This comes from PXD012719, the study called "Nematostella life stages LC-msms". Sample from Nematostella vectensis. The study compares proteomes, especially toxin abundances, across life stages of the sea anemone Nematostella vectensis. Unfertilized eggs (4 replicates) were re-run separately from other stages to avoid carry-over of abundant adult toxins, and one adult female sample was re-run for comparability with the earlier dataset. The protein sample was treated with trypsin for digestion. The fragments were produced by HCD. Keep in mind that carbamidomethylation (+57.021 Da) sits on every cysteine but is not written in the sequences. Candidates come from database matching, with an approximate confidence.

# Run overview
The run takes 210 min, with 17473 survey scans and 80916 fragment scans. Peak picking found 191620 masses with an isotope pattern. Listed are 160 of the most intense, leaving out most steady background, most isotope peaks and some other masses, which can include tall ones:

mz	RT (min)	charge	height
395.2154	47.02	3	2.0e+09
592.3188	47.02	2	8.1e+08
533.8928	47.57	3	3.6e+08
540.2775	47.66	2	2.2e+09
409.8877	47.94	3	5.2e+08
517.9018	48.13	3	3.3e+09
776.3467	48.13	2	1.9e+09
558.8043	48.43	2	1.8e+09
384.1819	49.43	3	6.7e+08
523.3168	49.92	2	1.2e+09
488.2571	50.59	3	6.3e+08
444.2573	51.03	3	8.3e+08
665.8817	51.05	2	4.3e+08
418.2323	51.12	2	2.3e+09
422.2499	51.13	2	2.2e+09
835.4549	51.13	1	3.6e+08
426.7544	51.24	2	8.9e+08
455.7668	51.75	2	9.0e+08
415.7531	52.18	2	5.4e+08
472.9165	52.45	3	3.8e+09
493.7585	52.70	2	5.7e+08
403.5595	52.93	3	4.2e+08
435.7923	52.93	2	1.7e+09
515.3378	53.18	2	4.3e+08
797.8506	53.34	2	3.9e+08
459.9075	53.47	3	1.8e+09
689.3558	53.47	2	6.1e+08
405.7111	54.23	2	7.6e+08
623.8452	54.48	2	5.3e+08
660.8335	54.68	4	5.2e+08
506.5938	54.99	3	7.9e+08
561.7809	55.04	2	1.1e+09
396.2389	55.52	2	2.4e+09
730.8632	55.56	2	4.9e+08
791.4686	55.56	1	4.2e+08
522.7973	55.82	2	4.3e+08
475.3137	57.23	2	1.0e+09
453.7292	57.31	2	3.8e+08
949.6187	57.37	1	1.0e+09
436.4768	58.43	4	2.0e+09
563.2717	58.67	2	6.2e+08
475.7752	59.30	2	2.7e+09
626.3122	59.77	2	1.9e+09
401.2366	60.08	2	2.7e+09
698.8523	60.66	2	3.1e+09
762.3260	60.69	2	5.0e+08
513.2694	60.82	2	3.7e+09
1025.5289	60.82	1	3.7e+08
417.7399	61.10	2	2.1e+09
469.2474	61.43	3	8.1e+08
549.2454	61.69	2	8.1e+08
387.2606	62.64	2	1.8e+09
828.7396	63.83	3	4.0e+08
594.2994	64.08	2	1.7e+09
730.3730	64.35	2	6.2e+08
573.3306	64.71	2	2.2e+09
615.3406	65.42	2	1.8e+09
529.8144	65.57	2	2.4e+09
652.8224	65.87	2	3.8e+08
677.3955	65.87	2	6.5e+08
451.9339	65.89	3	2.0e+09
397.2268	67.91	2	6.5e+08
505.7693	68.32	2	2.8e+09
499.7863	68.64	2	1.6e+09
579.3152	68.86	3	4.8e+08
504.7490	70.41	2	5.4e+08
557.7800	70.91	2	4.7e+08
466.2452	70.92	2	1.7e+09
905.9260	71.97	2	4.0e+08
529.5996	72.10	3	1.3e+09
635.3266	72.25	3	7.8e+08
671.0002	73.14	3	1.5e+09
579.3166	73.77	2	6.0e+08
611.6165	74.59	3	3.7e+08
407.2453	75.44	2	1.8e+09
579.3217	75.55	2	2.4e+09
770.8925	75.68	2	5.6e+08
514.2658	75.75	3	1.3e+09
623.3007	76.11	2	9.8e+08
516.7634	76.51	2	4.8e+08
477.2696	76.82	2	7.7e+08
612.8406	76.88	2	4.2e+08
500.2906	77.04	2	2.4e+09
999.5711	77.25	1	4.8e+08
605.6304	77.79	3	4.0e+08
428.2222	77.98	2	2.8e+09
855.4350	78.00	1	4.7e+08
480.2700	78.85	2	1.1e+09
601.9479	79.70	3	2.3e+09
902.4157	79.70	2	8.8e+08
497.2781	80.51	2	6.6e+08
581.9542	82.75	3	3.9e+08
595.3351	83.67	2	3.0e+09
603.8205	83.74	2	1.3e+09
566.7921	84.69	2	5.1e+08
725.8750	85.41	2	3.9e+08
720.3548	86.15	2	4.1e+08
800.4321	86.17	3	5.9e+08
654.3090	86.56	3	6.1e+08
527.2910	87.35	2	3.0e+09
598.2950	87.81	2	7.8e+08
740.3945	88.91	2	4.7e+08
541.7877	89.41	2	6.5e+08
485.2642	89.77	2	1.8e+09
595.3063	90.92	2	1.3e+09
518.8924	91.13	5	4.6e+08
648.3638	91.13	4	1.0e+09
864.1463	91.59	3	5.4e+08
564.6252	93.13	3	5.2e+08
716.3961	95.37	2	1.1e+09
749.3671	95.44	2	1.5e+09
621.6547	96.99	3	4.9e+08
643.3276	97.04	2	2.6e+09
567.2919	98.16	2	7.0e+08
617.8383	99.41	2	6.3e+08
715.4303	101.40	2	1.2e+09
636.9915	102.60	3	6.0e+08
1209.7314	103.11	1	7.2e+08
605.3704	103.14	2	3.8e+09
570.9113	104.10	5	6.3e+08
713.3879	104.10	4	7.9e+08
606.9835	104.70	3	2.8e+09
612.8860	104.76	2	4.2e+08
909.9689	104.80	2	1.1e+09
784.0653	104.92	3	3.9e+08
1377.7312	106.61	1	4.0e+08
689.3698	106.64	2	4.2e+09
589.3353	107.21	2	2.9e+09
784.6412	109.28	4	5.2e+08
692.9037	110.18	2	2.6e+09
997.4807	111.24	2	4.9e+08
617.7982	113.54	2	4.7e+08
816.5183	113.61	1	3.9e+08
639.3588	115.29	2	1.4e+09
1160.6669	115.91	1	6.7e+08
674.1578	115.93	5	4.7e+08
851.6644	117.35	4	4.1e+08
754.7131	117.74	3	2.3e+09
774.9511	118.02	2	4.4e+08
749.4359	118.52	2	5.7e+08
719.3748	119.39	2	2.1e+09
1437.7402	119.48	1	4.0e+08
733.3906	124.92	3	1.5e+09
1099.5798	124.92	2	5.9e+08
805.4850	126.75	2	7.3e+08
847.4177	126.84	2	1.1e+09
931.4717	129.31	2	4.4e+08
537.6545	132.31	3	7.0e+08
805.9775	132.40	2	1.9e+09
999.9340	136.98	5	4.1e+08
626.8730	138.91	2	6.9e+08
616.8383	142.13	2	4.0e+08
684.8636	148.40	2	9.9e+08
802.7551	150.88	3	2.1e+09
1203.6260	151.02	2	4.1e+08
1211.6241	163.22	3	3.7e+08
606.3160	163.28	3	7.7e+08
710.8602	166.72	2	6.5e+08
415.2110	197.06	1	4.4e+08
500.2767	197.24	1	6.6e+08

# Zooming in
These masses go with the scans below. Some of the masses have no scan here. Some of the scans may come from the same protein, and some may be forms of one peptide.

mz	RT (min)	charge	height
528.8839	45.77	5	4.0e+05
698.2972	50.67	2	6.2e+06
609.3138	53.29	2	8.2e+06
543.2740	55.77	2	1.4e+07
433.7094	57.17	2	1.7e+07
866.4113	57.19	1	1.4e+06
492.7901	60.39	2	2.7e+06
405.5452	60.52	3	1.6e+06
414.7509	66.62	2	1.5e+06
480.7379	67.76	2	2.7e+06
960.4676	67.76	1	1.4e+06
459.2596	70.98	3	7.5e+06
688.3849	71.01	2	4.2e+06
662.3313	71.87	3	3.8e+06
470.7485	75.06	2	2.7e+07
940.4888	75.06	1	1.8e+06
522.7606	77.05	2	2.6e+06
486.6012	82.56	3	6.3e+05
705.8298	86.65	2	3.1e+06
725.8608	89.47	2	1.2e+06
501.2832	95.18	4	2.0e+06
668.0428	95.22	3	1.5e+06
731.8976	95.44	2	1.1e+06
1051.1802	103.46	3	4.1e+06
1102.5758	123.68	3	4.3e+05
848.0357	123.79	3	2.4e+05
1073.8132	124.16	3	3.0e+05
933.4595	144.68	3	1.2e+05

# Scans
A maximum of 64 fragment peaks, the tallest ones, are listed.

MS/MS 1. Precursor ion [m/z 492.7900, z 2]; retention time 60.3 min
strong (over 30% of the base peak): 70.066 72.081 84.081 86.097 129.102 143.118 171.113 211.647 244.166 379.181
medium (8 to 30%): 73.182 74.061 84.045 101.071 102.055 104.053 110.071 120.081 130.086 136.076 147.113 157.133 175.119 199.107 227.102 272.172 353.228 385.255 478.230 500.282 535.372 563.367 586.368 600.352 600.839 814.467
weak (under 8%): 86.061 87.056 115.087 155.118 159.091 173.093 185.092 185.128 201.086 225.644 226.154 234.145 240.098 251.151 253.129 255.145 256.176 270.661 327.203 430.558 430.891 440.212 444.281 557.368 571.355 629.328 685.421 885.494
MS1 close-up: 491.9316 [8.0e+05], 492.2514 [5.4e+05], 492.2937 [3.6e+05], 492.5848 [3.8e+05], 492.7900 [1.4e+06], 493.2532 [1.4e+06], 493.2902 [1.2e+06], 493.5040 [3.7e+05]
Best candidate: VAEQLSIPK
ID confidence: almost certain
Other contenders: none
From: Nuclear protein localization protein 4 homolog (NEMVEDRAFT_v1g176363, A7T2C7)
Peak identities: Imm-P 70.07, Imm-V 72.08, Imm-E-H2O 84.05, Imm-K-NH3 84.08, Imm-L/I 86.10, Imm-Q 101.07, Imm-E 102.06, y1-H2O 129.10, y1-NH3 130.09, a2 143.12, y1 147.11, b2 171.11, internal AE-CO 173.09, internal AE 201.09, y2-H2O 226.15, y2 244.17, y4 444.28, y5 557.37, y6 685.42, y7 814.47

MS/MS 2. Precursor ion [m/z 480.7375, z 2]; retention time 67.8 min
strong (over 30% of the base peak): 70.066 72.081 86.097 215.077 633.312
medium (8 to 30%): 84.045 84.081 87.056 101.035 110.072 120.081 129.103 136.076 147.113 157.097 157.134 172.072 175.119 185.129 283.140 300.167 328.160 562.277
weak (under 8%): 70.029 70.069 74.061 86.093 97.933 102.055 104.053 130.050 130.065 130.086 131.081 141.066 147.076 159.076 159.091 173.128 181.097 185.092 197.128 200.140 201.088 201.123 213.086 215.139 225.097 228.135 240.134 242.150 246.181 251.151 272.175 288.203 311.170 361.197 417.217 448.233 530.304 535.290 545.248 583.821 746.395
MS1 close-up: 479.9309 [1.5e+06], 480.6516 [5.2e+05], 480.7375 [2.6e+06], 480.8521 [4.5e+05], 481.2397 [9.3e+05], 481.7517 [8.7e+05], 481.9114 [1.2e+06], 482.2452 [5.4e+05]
Best candidate: (carb)-GNLANCIR
ID confidence: highly likely
Other contenders: none
From: ADP/ATP translocase (NEMVEDRAFT_v1g239511, A7RN38)
Peak identities: Imm-L/I 86.10, Imm-N 87.06, b1 101.04, y1 175.12, b2 215.08, y2 288.20, a3 300.17, b3 328.16, y3 448.23, y4-NH3 545.25, y4 562.28, y5 633.31, y6 746.40

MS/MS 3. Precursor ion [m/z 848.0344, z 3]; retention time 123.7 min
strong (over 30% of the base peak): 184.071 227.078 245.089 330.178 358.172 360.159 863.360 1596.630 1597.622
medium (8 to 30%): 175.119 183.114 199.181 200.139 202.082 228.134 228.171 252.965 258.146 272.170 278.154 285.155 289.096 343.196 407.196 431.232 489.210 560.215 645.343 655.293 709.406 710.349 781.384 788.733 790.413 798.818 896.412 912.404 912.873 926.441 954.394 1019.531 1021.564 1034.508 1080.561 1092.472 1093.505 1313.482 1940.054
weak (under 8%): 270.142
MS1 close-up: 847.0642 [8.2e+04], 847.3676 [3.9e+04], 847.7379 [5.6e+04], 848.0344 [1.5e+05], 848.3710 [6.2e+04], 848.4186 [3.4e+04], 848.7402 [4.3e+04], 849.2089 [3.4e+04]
Best candidate: none found

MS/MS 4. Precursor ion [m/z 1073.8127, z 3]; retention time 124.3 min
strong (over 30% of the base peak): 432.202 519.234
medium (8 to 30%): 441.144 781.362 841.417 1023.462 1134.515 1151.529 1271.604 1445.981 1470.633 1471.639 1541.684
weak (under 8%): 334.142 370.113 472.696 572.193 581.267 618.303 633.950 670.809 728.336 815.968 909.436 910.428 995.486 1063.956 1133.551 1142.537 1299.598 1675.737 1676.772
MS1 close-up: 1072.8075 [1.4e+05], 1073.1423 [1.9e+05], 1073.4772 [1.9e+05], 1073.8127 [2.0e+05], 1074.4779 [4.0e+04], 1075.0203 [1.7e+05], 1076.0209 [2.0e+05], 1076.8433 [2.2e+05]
Best candidate: DINTHFLTAEECIMAGDFQNQYVSPCR as its M+3 isotope
ID confidence: almost certain
Other contenders: none
From: Nuclear protein localization protein 4 homolog (NEMVEDRAFT_v1g176363, A7T2C7)
Peak identities: y3 432.20, y4 519.23, b5 581.27, y5 618.30, b6 728.34, y6 781.36, b7 841.42, y7 909.44, b9-H2O 995.49, y8 1023.46, y9-NH3 1134.52, b10 1142.54, y9 1151.53, b11 1271.60, y12 1470.63, y12 iso1 1471.64, y13 1541.68, b14 1675.74

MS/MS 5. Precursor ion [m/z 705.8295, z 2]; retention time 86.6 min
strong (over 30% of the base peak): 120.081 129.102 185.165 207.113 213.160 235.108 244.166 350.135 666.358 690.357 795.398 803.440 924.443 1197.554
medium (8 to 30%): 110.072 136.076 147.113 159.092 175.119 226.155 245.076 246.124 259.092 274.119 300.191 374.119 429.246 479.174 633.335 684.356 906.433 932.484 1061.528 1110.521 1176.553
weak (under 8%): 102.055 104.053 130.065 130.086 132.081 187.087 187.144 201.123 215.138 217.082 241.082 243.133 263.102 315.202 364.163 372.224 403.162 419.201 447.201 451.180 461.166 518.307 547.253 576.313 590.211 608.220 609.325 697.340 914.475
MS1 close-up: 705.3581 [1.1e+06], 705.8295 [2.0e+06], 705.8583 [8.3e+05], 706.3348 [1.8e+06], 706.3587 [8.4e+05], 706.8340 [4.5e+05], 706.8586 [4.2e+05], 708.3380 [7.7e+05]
Best candidate: SFDEELGGFGGAPK
ID confidence: almost certain
Other contenders: none
From: Spermatogenesis-associated protein 20-like TRX domain-containing protein (NEMVEDRAFT_v1g171824, A7SLB5)
Peak identities: Imm-E 102.06, Imm-F 120.08, y1-H2O 129.10, y1-NH3 130.09, y1 147.11, a2 207.11, internal EL-CO 215.14, internal DE-CO 217.08, y2-H2O 226.16, b2 235.11, internal EE-H2O 241.08, internal EL 243.13, y2 244.17, internal DE 245.08, internal EE 259.09, internal FD 263.10, y3 315.20, b3 350.14, y4 372.22, internal DEE 374.12, y5 429.25, a4 451.18, b4-H2O 461.17, b4 479.17, y6 576.31, b5-H2O 590.21, b5 608.22, y7 633.34, y8 690.36, y9 803.44, y10-H2O 914.48, y10 932.48, y11 1061.53, y12 1176.55

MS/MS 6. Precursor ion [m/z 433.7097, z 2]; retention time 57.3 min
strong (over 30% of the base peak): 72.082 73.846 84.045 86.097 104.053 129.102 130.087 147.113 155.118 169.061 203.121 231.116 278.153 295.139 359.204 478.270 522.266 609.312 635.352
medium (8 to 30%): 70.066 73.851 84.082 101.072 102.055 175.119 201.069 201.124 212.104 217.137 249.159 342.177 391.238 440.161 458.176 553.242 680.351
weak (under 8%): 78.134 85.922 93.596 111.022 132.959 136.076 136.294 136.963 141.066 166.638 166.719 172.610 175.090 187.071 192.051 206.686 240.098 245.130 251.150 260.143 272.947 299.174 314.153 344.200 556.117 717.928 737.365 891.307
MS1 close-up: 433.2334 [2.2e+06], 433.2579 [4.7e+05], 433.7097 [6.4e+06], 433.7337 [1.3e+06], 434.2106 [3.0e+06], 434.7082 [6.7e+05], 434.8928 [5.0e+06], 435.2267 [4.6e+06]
Best candidate: EGAMSLMK
ID confidence: almost certain
Other contenders: none
From: ADP/ATP translocase (NEMVEDRAFT_v1g239511, A7RN38)
Peak identities: Imm-E-H2O 84.05, Imm-K-NH3 84.08, Imm-L/I 86.10, a1 102.06, Imm-M 104.05, y1-H2O 129.10, y1-NH3 130.09, y1 147.11, b2-H2O 169.06, b2 187.07, b3-H2O 240.10, y2-H2O 260.14, y2 278.15, y3 391.24, b5-H2O 458.18, y4 478.27, y5 609.31, y6 680.35, y7 737.37

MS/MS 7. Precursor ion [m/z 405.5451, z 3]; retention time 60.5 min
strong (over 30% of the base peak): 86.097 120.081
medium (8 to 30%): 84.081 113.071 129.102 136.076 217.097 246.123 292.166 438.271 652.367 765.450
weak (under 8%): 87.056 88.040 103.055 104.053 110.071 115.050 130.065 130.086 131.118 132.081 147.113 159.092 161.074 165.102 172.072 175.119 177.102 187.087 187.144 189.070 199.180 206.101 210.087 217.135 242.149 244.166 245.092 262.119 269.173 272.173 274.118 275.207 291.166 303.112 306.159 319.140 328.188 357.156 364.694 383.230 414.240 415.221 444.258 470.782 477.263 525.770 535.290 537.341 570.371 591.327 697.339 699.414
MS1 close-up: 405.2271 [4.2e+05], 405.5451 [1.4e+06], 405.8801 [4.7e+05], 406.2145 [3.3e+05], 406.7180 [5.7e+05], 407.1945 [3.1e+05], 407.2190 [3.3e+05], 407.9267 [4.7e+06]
Best candidate: FNGMIDVYKK
ID confidence: almost certain
Other contenders: none
From: ADP/ATP translocase (NEMVEDRAFT_v1g239511, A7RN38)
Peak identities: Imm-K-NH3 84.08, Imm-L/I 86.10, Imm-N 87.06, Imm-D 88.04, Imm-M 104.05, Imm-F 120.08, y1-H2O 129.10, y1-NH3 130.09, Imm-Y 136.08, y1 147.11, internal GM-CO 161.07, internal NG 172.07, internal GM 189.07, b2-NH3 245.09, b2 262.12, y4 2+ 269.17, y2 275.21, internal YK 292.17, internal NGM 303.11, b3 319.14, internal IDV 328.19, y6 2+ 383.23, y3 438.27, y8 2+ 477.26, y9-NH3 2+ 525.77, y4 537.34, y5 652.37, y6 765.45

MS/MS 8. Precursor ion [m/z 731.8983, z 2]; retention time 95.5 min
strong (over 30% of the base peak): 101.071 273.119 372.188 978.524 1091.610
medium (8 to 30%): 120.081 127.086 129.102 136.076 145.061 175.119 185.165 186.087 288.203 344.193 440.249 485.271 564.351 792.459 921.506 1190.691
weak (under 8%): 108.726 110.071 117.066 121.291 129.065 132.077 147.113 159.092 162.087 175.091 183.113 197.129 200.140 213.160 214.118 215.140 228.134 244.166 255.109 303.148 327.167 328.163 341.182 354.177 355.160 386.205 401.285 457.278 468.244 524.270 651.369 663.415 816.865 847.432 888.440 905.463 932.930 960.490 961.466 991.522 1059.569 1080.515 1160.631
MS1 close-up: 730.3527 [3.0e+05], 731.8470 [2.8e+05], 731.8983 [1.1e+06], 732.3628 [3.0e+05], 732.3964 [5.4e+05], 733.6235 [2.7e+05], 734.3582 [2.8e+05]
Best candidate: SGQVLGEEVYILR
ID confidence: almost certain
Other contenders: none
From: Spermatogenesis-associated protein 20-like TRX domain-containing protein (NEMVEDRAFT_v1g171824, A7SLB5)
Peak identities: Imm-Q 101.07, a2 117.07, Imm-Y 136.08, b2 145.06, y1 175.12, internal VL-CO 185.17, internal GQ 186.09, internal QV-CO 200.14, internal VL 213.16, internal QV 228.13, b3-H2O 255.11, b3 273.12, y2 288.20, a4 344.19, b4-H2O 354.18, b4-NH3 355.16, b4 372.19, y3 401.29, a5 457.28, b5-NH3 468.24, b5 485.27, y4 564.35, y5 663.42, y6 792.46, y7 921.51, y8 978.52, y9 1091.61

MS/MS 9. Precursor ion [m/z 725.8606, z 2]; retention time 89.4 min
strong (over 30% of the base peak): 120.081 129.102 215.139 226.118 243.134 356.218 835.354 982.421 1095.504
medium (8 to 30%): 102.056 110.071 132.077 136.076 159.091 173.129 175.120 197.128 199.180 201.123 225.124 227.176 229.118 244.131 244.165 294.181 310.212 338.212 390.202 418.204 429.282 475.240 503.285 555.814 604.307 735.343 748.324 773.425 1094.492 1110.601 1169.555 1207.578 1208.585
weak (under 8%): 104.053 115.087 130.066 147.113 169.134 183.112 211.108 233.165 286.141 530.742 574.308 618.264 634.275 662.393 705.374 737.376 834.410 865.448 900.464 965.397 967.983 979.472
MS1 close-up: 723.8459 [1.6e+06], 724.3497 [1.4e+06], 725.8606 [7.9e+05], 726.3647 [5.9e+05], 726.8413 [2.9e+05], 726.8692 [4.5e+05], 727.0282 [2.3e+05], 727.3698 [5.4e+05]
Best candidate: ELILFSNTDNER
ID confidence: almost certain
Other contenders: none
From: DNA topoisomerase (ATP-hydrolyzing) (NEMVEDRAFT_v1g144180, A7T3B9)
Peak identities: a1 102.06, Imm-F 120.08, y1 175.12, internal LI-CO 199.18, a2 215.14, b2-H2O 225.12, internal LI 227.18, b2 243.13, b3 356.22, y3 418.20, y5 634.28, y6 748.32, y7 835.35, y8-NH3 965.40, y8 982.42, y9 1095.50, y10 1208.59

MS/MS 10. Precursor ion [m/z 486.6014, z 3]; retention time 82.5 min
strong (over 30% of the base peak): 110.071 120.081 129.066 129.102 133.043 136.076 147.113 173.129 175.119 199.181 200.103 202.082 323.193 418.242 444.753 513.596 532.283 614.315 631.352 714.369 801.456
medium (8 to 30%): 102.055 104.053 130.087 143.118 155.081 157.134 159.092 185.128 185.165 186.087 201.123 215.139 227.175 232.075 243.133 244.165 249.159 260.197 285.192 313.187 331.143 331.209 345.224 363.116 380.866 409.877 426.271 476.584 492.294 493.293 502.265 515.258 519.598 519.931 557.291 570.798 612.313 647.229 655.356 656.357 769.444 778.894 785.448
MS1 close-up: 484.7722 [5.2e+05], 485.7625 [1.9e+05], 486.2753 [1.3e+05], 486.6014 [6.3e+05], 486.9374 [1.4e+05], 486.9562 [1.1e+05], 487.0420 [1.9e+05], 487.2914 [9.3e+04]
Best candidate: unknown

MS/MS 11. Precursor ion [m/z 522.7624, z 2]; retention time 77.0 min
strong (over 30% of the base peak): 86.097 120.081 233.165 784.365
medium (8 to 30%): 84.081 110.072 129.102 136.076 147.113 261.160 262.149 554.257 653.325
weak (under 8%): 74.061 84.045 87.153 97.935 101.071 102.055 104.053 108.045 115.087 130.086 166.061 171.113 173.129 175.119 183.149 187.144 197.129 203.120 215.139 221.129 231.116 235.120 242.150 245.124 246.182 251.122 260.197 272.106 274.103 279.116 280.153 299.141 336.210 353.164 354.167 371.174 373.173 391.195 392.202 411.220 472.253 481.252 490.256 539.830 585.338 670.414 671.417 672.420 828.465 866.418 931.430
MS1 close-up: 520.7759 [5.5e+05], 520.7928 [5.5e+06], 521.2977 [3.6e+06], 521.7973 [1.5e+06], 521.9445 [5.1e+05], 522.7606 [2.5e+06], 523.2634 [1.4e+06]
Best candidate: IFMVYESR
ID confidence: almost certain
Other contenders: none
From: Spermatogenesis-associated protein 20-like TRX domain-containing protein (NEMVEDRAFT_v1g171824, A7SLB5)
Peak identities: Imm-E-H2O 84.05, Imm-L/I 86.10, Imm-E 102.06, Imm-M 104.05, Imm-F 120.08, Imm-Y 136.08, y1 175.12, internal MV-CO 203.12, internal MV 231.12, a2 233.17, y2-NH3 245.12, internal FM-CO 251.12, b2 261.16, y2 262.15, internal FM 279.12, y3 391.20, b3 392.20, y4 554.26, y5 653.33, y6 784.37, y7 931.43

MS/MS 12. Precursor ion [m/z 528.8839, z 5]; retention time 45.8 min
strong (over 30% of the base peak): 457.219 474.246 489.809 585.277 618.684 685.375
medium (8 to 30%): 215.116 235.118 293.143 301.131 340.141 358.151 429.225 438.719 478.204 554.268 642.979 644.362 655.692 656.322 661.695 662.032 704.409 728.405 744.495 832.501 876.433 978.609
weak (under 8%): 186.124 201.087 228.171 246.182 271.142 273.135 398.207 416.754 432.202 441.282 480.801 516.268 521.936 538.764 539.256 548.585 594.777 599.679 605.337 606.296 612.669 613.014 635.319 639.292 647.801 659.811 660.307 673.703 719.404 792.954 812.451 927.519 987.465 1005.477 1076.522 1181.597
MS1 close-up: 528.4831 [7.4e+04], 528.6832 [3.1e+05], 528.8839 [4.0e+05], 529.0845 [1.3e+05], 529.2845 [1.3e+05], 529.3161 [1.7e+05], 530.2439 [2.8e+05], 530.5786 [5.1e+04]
Best candidate: HYGVQAEGNVKPHQDPHKELVKK as its M+2 isotope
ID confidence: almost certain
Other contenders: none
From: Spermatogenesis-associated protein 20-like TRX domain-containing protein (NEMVEDRAFT_v1g171824, A7SLB5)
Peak identities: internal AE 201.09, internal VK 228.17, internal PH 235.12, internal GNV 271.14, a2 273.14, b5 2+ 293.14, b2 301.13, b3-H2O 340.14, b3 358.15, a4 429.23, y7 2+ 441.28, b4 457.22, internal PHQD 478.20, y8-H2O 2+ 480.80, y8 2+ 489.81, b15 3+ 554.27, b5 585.28, y15 3+ 599.68, internal PHKEL 605.34, y16 3+ 618.68, b6-NH3 639.29, b6 656.32, y17 3+ 661.70, y17 3+ iso1 662.03, y18 3+ 685.38, internal PHKELV 704.41, y12-H2O 2+ 719.40, y12 2+ 728.41, y6 744.50, y16 2+ 927.52, y8 978.61, b19 2+ 1076.52

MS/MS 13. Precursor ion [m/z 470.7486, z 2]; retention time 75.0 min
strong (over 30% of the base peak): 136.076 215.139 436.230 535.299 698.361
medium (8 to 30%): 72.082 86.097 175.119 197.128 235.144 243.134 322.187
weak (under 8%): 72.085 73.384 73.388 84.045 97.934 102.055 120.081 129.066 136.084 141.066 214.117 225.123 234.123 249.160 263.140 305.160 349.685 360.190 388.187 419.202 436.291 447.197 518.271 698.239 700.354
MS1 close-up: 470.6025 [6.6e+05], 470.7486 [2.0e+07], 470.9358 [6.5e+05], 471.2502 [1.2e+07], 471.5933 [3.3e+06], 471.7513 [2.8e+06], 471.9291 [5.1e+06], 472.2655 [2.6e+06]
Best candidate: ELYVNFR
ID confidence: almost certain
Other contenders: none
From: ADP/ATP translocase (NEMVEDRAFT_v1g239511, A7RN38)
Peak identities: Imm-V 72.08, Imm-E-H2O 84.05, Imm-L/I 86.10, a1 102.06, Imm-F 120.08, Imm-Y 136.08, y1 175.12, internal VN 214.12, a2 215.14, b2-H2O 225.12, internal YV-CO 235.14, b2 243.13, internal YV 263.14, y2-NH3 305.16, y2 322.19, y5 2+ 349.69, b3-H2O 388.19, y3-NH3 419.20, y3 436.23, y4-NH3 518.27, y4 535.30, y5 698.36

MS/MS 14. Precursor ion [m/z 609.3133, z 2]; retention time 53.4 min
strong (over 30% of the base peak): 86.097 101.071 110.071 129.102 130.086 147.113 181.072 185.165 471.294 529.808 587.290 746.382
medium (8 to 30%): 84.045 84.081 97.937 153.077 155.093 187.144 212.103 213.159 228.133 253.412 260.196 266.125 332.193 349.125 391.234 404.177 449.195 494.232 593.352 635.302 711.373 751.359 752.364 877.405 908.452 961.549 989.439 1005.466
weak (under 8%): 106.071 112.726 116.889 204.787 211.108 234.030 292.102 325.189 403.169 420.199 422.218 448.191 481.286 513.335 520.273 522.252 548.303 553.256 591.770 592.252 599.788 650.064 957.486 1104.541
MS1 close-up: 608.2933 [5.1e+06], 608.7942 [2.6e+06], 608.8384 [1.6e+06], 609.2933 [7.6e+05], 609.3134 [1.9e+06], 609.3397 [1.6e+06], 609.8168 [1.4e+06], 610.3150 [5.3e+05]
Best candidate: LVQNQDEMLK
ID confidence: almost certain
Other contenders: none
From: ADP/ATP translocase (NEMVEDRAFT_v1g239511, A7RN38)
Peak identities: Imm-E-H2O 84.05, Imm-K-NH3 84.08, Imm-L/I 86.10, Imm-Q 101.07, y1-H2O 129.10, y1-NH3 130.09, y1 147.11, a2 185.17, b2 213.16, y2 260.20, y3 391.23, y8-H2O 2+ 494.23, y4 520.27, y5 635.30, y7 877.41, y8 1005.47, y9 1104.54

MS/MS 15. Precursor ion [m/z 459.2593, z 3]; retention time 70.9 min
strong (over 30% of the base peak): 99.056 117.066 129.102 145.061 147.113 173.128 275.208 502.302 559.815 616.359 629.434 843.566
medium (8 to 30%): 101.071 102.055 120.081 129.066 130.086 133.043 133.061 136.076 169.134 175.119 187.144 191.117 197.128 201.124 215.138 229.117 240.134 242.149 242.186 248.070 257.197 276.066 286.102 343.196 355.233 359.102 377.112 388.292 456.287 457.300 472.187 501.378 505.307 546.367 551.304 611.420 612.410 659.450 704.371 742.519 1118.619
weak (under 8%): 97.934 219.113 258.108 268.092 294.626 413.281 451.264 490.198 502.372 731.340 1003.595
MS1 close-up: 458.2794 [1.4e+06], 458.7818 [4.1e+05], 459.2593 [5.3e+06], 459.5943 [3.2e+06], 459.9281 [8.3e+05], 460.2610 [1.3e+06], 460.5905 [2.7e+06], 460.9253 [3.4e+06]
Best candidate: GSIDCTIQILKK
ID confidence: almost certain
Other contenders: none
From: ADP/ATP translocase (NEMVEDRAFT_v1g239511, A7RN38)
Peak identities: Imm-Q 101.07, a2 117.07, y1-H2O 129.10, y1-NH3 130.09, Imm-C(cam) 133.04, b2 145.06, y1 147.11, internal SI-CO 173.13, internal TI-CO 187.14, internal TI-H2O 197.13, internal SI 201.12, internal TI 215.14, internal ID 229.12, b3-H2O 240.13, internal IQ 242.15, internal LK 242.19, internal DC-CO 248.07, y2-H2O 257.20, y2 275.21, internal DC 276.07, internal TIQ 343.20, internal IQI 355.23, internal DCT-H2O 359.10, internal DCT 377.11, y3 388.29, y7-H2O 2+ 413.28, internal IDCT 490.20, y4 501.38, y8 2+ 502.30, y9-NH3 2+ 551.30, y9 2+ 559.82, y5-NH3 612.41, y10 2+ 616.36, y5 629.43, y6 742.52, y7 843.57, y8 1003.60, y9 1118.62

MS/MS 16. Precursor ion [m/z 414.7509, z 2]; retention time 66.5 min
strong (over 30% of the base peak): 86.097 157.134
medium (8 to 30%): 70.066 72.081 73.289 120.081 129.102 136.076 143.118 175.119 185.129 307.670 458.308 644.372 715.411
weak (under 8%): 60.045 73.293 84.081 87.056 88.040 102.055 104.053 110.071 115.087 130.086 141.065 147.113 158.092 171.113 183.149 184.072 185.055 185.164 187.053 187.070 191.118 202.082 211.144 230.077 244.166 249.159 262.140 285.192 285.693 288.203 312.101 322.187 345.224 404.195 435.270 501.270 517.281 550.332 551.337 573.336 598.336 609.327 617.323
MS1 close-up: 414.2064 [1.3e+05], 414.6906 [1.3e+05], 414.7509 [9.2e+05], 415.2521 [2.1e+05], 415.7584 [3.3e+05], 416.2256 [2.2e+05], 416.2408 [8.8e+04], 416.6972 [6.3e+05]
Best candidate: LAADLGLR
ID confidence: almost certain
Other contenders: none
From: Nuclear protein localization protein 4 homolog (NEMVEDRAFT_v1g176363, A7T2C7)
Peak identities: Imm-L/I 86.10, Imm-D 88.04, internal LG-CO 143.12, a2 157.13, y1-NH3 158.09, internal LG 171.11, y1 175.12, b2 185.13, internal AD 187.07, y2 288.20, y3 345.22, y4 458.31, y5 573.34, y6 644.37, y7 715.41

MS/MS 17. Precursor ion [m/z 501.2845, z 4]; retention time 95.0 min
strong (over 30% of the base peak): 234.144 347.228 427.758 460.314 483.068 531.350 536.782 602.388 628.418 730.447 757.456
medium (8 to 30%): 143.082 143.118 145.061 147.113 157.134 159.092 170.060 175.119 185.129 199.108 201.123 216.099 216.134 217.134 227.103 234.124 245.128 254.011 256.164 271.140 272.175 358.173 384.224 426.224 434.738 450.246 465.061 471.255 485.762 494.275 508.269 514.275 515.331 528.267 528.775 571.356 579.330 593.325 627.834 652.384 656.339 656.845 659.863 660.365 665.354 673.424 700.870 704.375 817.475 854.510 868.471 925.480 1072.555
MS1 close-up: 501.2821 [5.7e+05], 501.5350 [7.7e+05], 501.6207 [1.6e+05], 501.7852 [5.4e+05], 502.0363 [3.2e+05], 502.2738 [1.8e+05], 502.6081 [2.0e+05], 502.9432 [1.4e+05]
Best candidate: KLHFVENFGLSGAAAIISK
ID confidence: almost certain
Other contenders: none
From: ADP/ATP translocase (NEMVEDRAFT_v1g239511, A7RN38)
Peak identities: internal AA 143.08, internal SG 145.06, y1 147.11, internal AI-CO 157.13, internal AI 185.13, internal LS 201.12, internal SGA 216.10, y2-H2O 216.13, y2 234.14, internal AAI 256.16, internal GAAA 271.14, y3 347.23, b7-NH3 2+ 426.22, b7 2+ 434.74, y4 460.31, b8 2+ 508.27, b9-NH3 2+ 528.27, y5 531.35, b9 2+ 536.78, b10 2+ 593.33, y6 602.39, b11-H2O 2+ 627.83, b12-NH3 2+ 656.85, b12 2+ 665.35, y7 673.42, b13 2+ 700.87, y8 730.45, y9 817.48, b7 868.47, b9 1072.56

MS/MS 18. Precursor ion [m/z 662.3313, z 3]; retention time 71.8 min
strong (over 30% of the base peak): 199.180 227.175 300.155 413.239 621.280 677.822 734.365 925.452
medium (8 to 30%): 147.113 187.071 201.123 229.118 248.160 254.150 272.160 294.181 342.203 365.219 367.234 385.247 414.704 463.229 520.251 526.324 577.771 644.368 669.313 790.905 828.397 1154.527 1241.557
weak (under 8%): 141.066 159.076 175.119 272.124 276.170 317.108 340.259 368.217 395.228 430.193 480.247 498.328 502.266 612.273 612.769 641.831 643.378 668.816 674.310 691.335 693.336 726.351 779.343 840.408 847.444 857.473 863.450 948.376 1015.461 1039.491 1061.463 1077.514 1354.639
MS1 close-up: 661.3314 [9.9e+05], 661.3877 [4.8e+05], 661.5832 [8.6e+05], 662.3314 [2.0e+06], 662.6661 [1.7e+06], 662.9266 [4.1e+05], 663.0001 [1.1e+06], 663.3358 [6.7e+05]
Best candidate: unknown

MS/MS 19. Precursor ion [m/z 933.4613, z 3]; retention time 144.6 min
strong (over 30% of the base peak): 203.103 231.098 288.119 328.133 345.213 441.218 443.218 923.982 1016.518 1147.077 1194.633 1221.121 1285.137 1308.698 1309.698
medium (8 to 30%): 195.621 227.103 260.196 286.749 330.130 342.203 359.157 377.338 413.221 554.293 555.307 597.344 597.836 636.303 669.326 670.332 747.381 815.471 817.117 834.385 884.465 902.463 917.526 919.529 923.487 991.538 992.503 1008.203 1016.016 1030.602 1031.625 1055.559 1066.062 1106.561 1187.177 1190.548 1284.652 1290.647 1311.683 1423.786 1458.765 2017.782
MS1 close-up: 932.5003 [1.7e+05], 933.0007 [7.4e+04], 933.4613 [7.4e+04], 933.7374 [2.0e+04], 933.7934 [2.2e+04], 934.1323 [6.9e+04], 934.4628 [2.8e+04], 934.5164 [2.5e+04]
Best candidate: TEGAFYVWEEQELKDLLSDSLPTK
ID confidence: highly likely
Other contenders: none
From: Spermatogenesis-associated protein 20-like TRX domain-containing protein (NEMVEDRAFT_v1g171824, A7SLB5)
Peak identities: a2 203.10, b2 231.10, b3 288.12, internal DLL 342.20, y3 345.21, b4 359.16, y7 747.38, y17 2+ 1016.02, y19 2+ 1147.08, y22 2+ 1284.65

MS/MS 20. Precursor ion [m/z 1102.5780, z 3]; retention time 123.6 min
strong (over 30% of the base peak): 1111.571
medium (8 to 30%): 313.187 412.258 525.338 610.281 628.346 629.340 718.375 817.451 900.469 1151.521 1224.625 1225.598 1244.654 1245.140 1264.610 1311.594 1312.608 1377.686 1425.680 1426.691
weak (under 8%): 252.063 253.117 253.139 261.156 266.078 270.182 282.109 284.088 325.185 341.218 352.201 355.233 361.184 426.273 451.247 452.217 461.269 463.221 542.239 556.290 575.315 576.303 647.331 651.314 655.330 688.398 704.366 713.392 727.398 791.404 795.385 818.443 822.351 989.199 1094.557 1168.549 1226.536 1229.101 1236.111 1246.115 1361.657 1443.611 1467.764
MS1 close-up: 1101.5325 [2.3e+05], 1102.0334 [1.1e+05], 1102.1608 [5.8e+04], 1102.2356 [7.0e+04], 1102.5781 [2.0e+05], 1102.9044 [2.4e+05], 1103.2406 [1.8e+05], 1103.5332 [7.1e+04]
Best candidate: AVVAAIYEPPQEGTPDSLELLPNPNLDTVNK as its M+1 isotope
ID confidence: highly likely
Other contenders: none
From: Nuclear protein localization protein 4 homolog (NEMVEDRAFT_v1g176363, A7T2C7)
Peak identities: y2 261.16, b3 270.18, internal LPN 325.19, b4 341.22, internal VAAI 355.23, b5 412.26, internal EPPQ 452.22, y4 461.27, b6 525.34, y10 2+ 556.29, y5 576.30, internal PPQEGT 610.28, internal PNPNLD 651.31, internal PDSLEL 655.33, b7 688.40, b8 817.45, y8 900.47, y10-NH3 1094.56, y10 1111.57, y23-NH3 2+ 1236.11, y23 2+ 1244.65

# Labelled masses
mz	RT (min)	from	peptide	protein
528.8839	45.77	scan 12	HYGVQAEGNVKPHQDPHKELVKK as its M+2 isotope	Spermatogenesis-associated protein 20-like TRX domain-containing protein (A7SLB5)
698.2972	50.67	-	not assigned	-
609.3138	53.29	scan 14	LVQNQDEMLK	ADP/ATP translocase (A7RN38)
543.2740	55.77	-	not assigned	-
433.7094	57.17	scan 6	EGAMSLMK	ADP/ATP translocase (A7RN38)
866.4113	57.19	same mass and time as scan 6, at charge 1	EGAMSLMK	ADP/ATP translocase (A7RN38)
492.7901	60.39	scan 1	VAEQLSIPK	Nuclear protein localization protein 4 homolog (A7T2C7)
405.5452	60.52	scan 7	FNGMIDVYKK	ADP/ATP translocase (A7RN38)
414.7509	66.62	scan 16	LAADLGLR	Nuclear protein localization protein 4 homolog (A7T2C7)
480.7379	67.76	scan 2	(carb)-GNLANCIR	ADP/ATP translocase (A7RN38)
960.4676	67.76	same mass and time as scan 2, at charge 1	(carb)-GNLANCIR	ADP/ATP translocase (A7RN38)
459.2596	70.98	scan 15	GSIDCTIQILKK	ADP/ATP translocase (A7RN38)
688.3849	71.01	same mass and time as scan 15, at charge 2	GSIDCTIQILKK	ADP/ATP translocase (A7RN38)
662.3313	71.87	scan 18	not assigned	-
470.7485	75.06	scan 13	ELYVNFR	ADP/ATP translocase (A7RN38)
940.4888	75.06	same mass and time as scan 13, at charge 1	ELYVNFR	ADP/ATP translocase (A7RN38)
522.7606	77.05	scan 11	IFMVYESR	Spermatogenesis-associated protein 20-like TRX domain-containing protein (A7SLB5)
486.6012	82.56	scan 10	not assigned	-
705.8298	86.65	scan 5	SFDEELGGFGGAPK	Spermatogenesis-associated protein 20-like TRX domain-containing protein (A7SLB5)
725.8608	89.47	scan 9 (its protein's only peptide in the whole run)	ELILFSNTDNER	DNA topoisomerase (ATP-hydrolyzing) (A7T3B9) (rests on one peptide)
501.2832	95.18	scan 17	KLHFVENFGLSGAAAIISK	ADP/ATP translocase (A7RN38)
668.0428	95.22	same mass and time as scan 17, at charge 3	KLHFVENFGLSGAAAIISK	ADP/ATP translocase (A7RN38)
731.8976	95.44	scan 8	SGQVLGEEVYILR	Spermatogenesis-associated protein 20-like TRX domain-containing protein (A7SLB5)
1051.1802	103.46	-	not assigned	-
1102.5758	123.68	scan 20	AVVAAIYEPPQEGTPDSLELLPNPNLDTVNK as its M+1 isotope	Nuclear protein localization protein 4 homolog (A7T2C7)
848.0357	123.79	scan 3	not assigned	-
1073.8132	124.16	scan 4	DINTHFLTAEECIMAGDFQNQYVSPCR as its M+3 isotope	Nuclear protein localization protein 4 homolog (A7T2C7)
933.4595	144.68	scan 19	TEGAFYVWEEQELKDLLSDSLPTK	Spermatogenesis-associated protein 20-like TRX domain-containing protein (A7SLB5)

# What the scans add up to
- Scans 1, 4, 16 and 20: 4 peptides of Nuclear protein localization protein 4 homolog (NEMVEDRAFT_v1g176363, A7T2C7). These scans cover residues 32-40, 264-302 and 326-352 of its 614 residues.
- Scans 2, 6, 7, 13, 14, 15 and 17: 7 peptides of ADP/ATP translocase (NEMVEDRAFT_v1g239511, A7RN38). These scans cover residues 6-24, 36-45, 75-82, 156-165, 251-270 and 294-300 of its 304 residues.
- Scans 5, 8, 11, 12 and 19: 5 peptides of Spermatogenesis-associated protein 20-like TRX domain-containing protein (NEMVEDRAFT_v1g171824, A7SLB5). These scans cover residues 203-216, 346-369, 383-405, 470-482 and 622-629 of its 735 residues.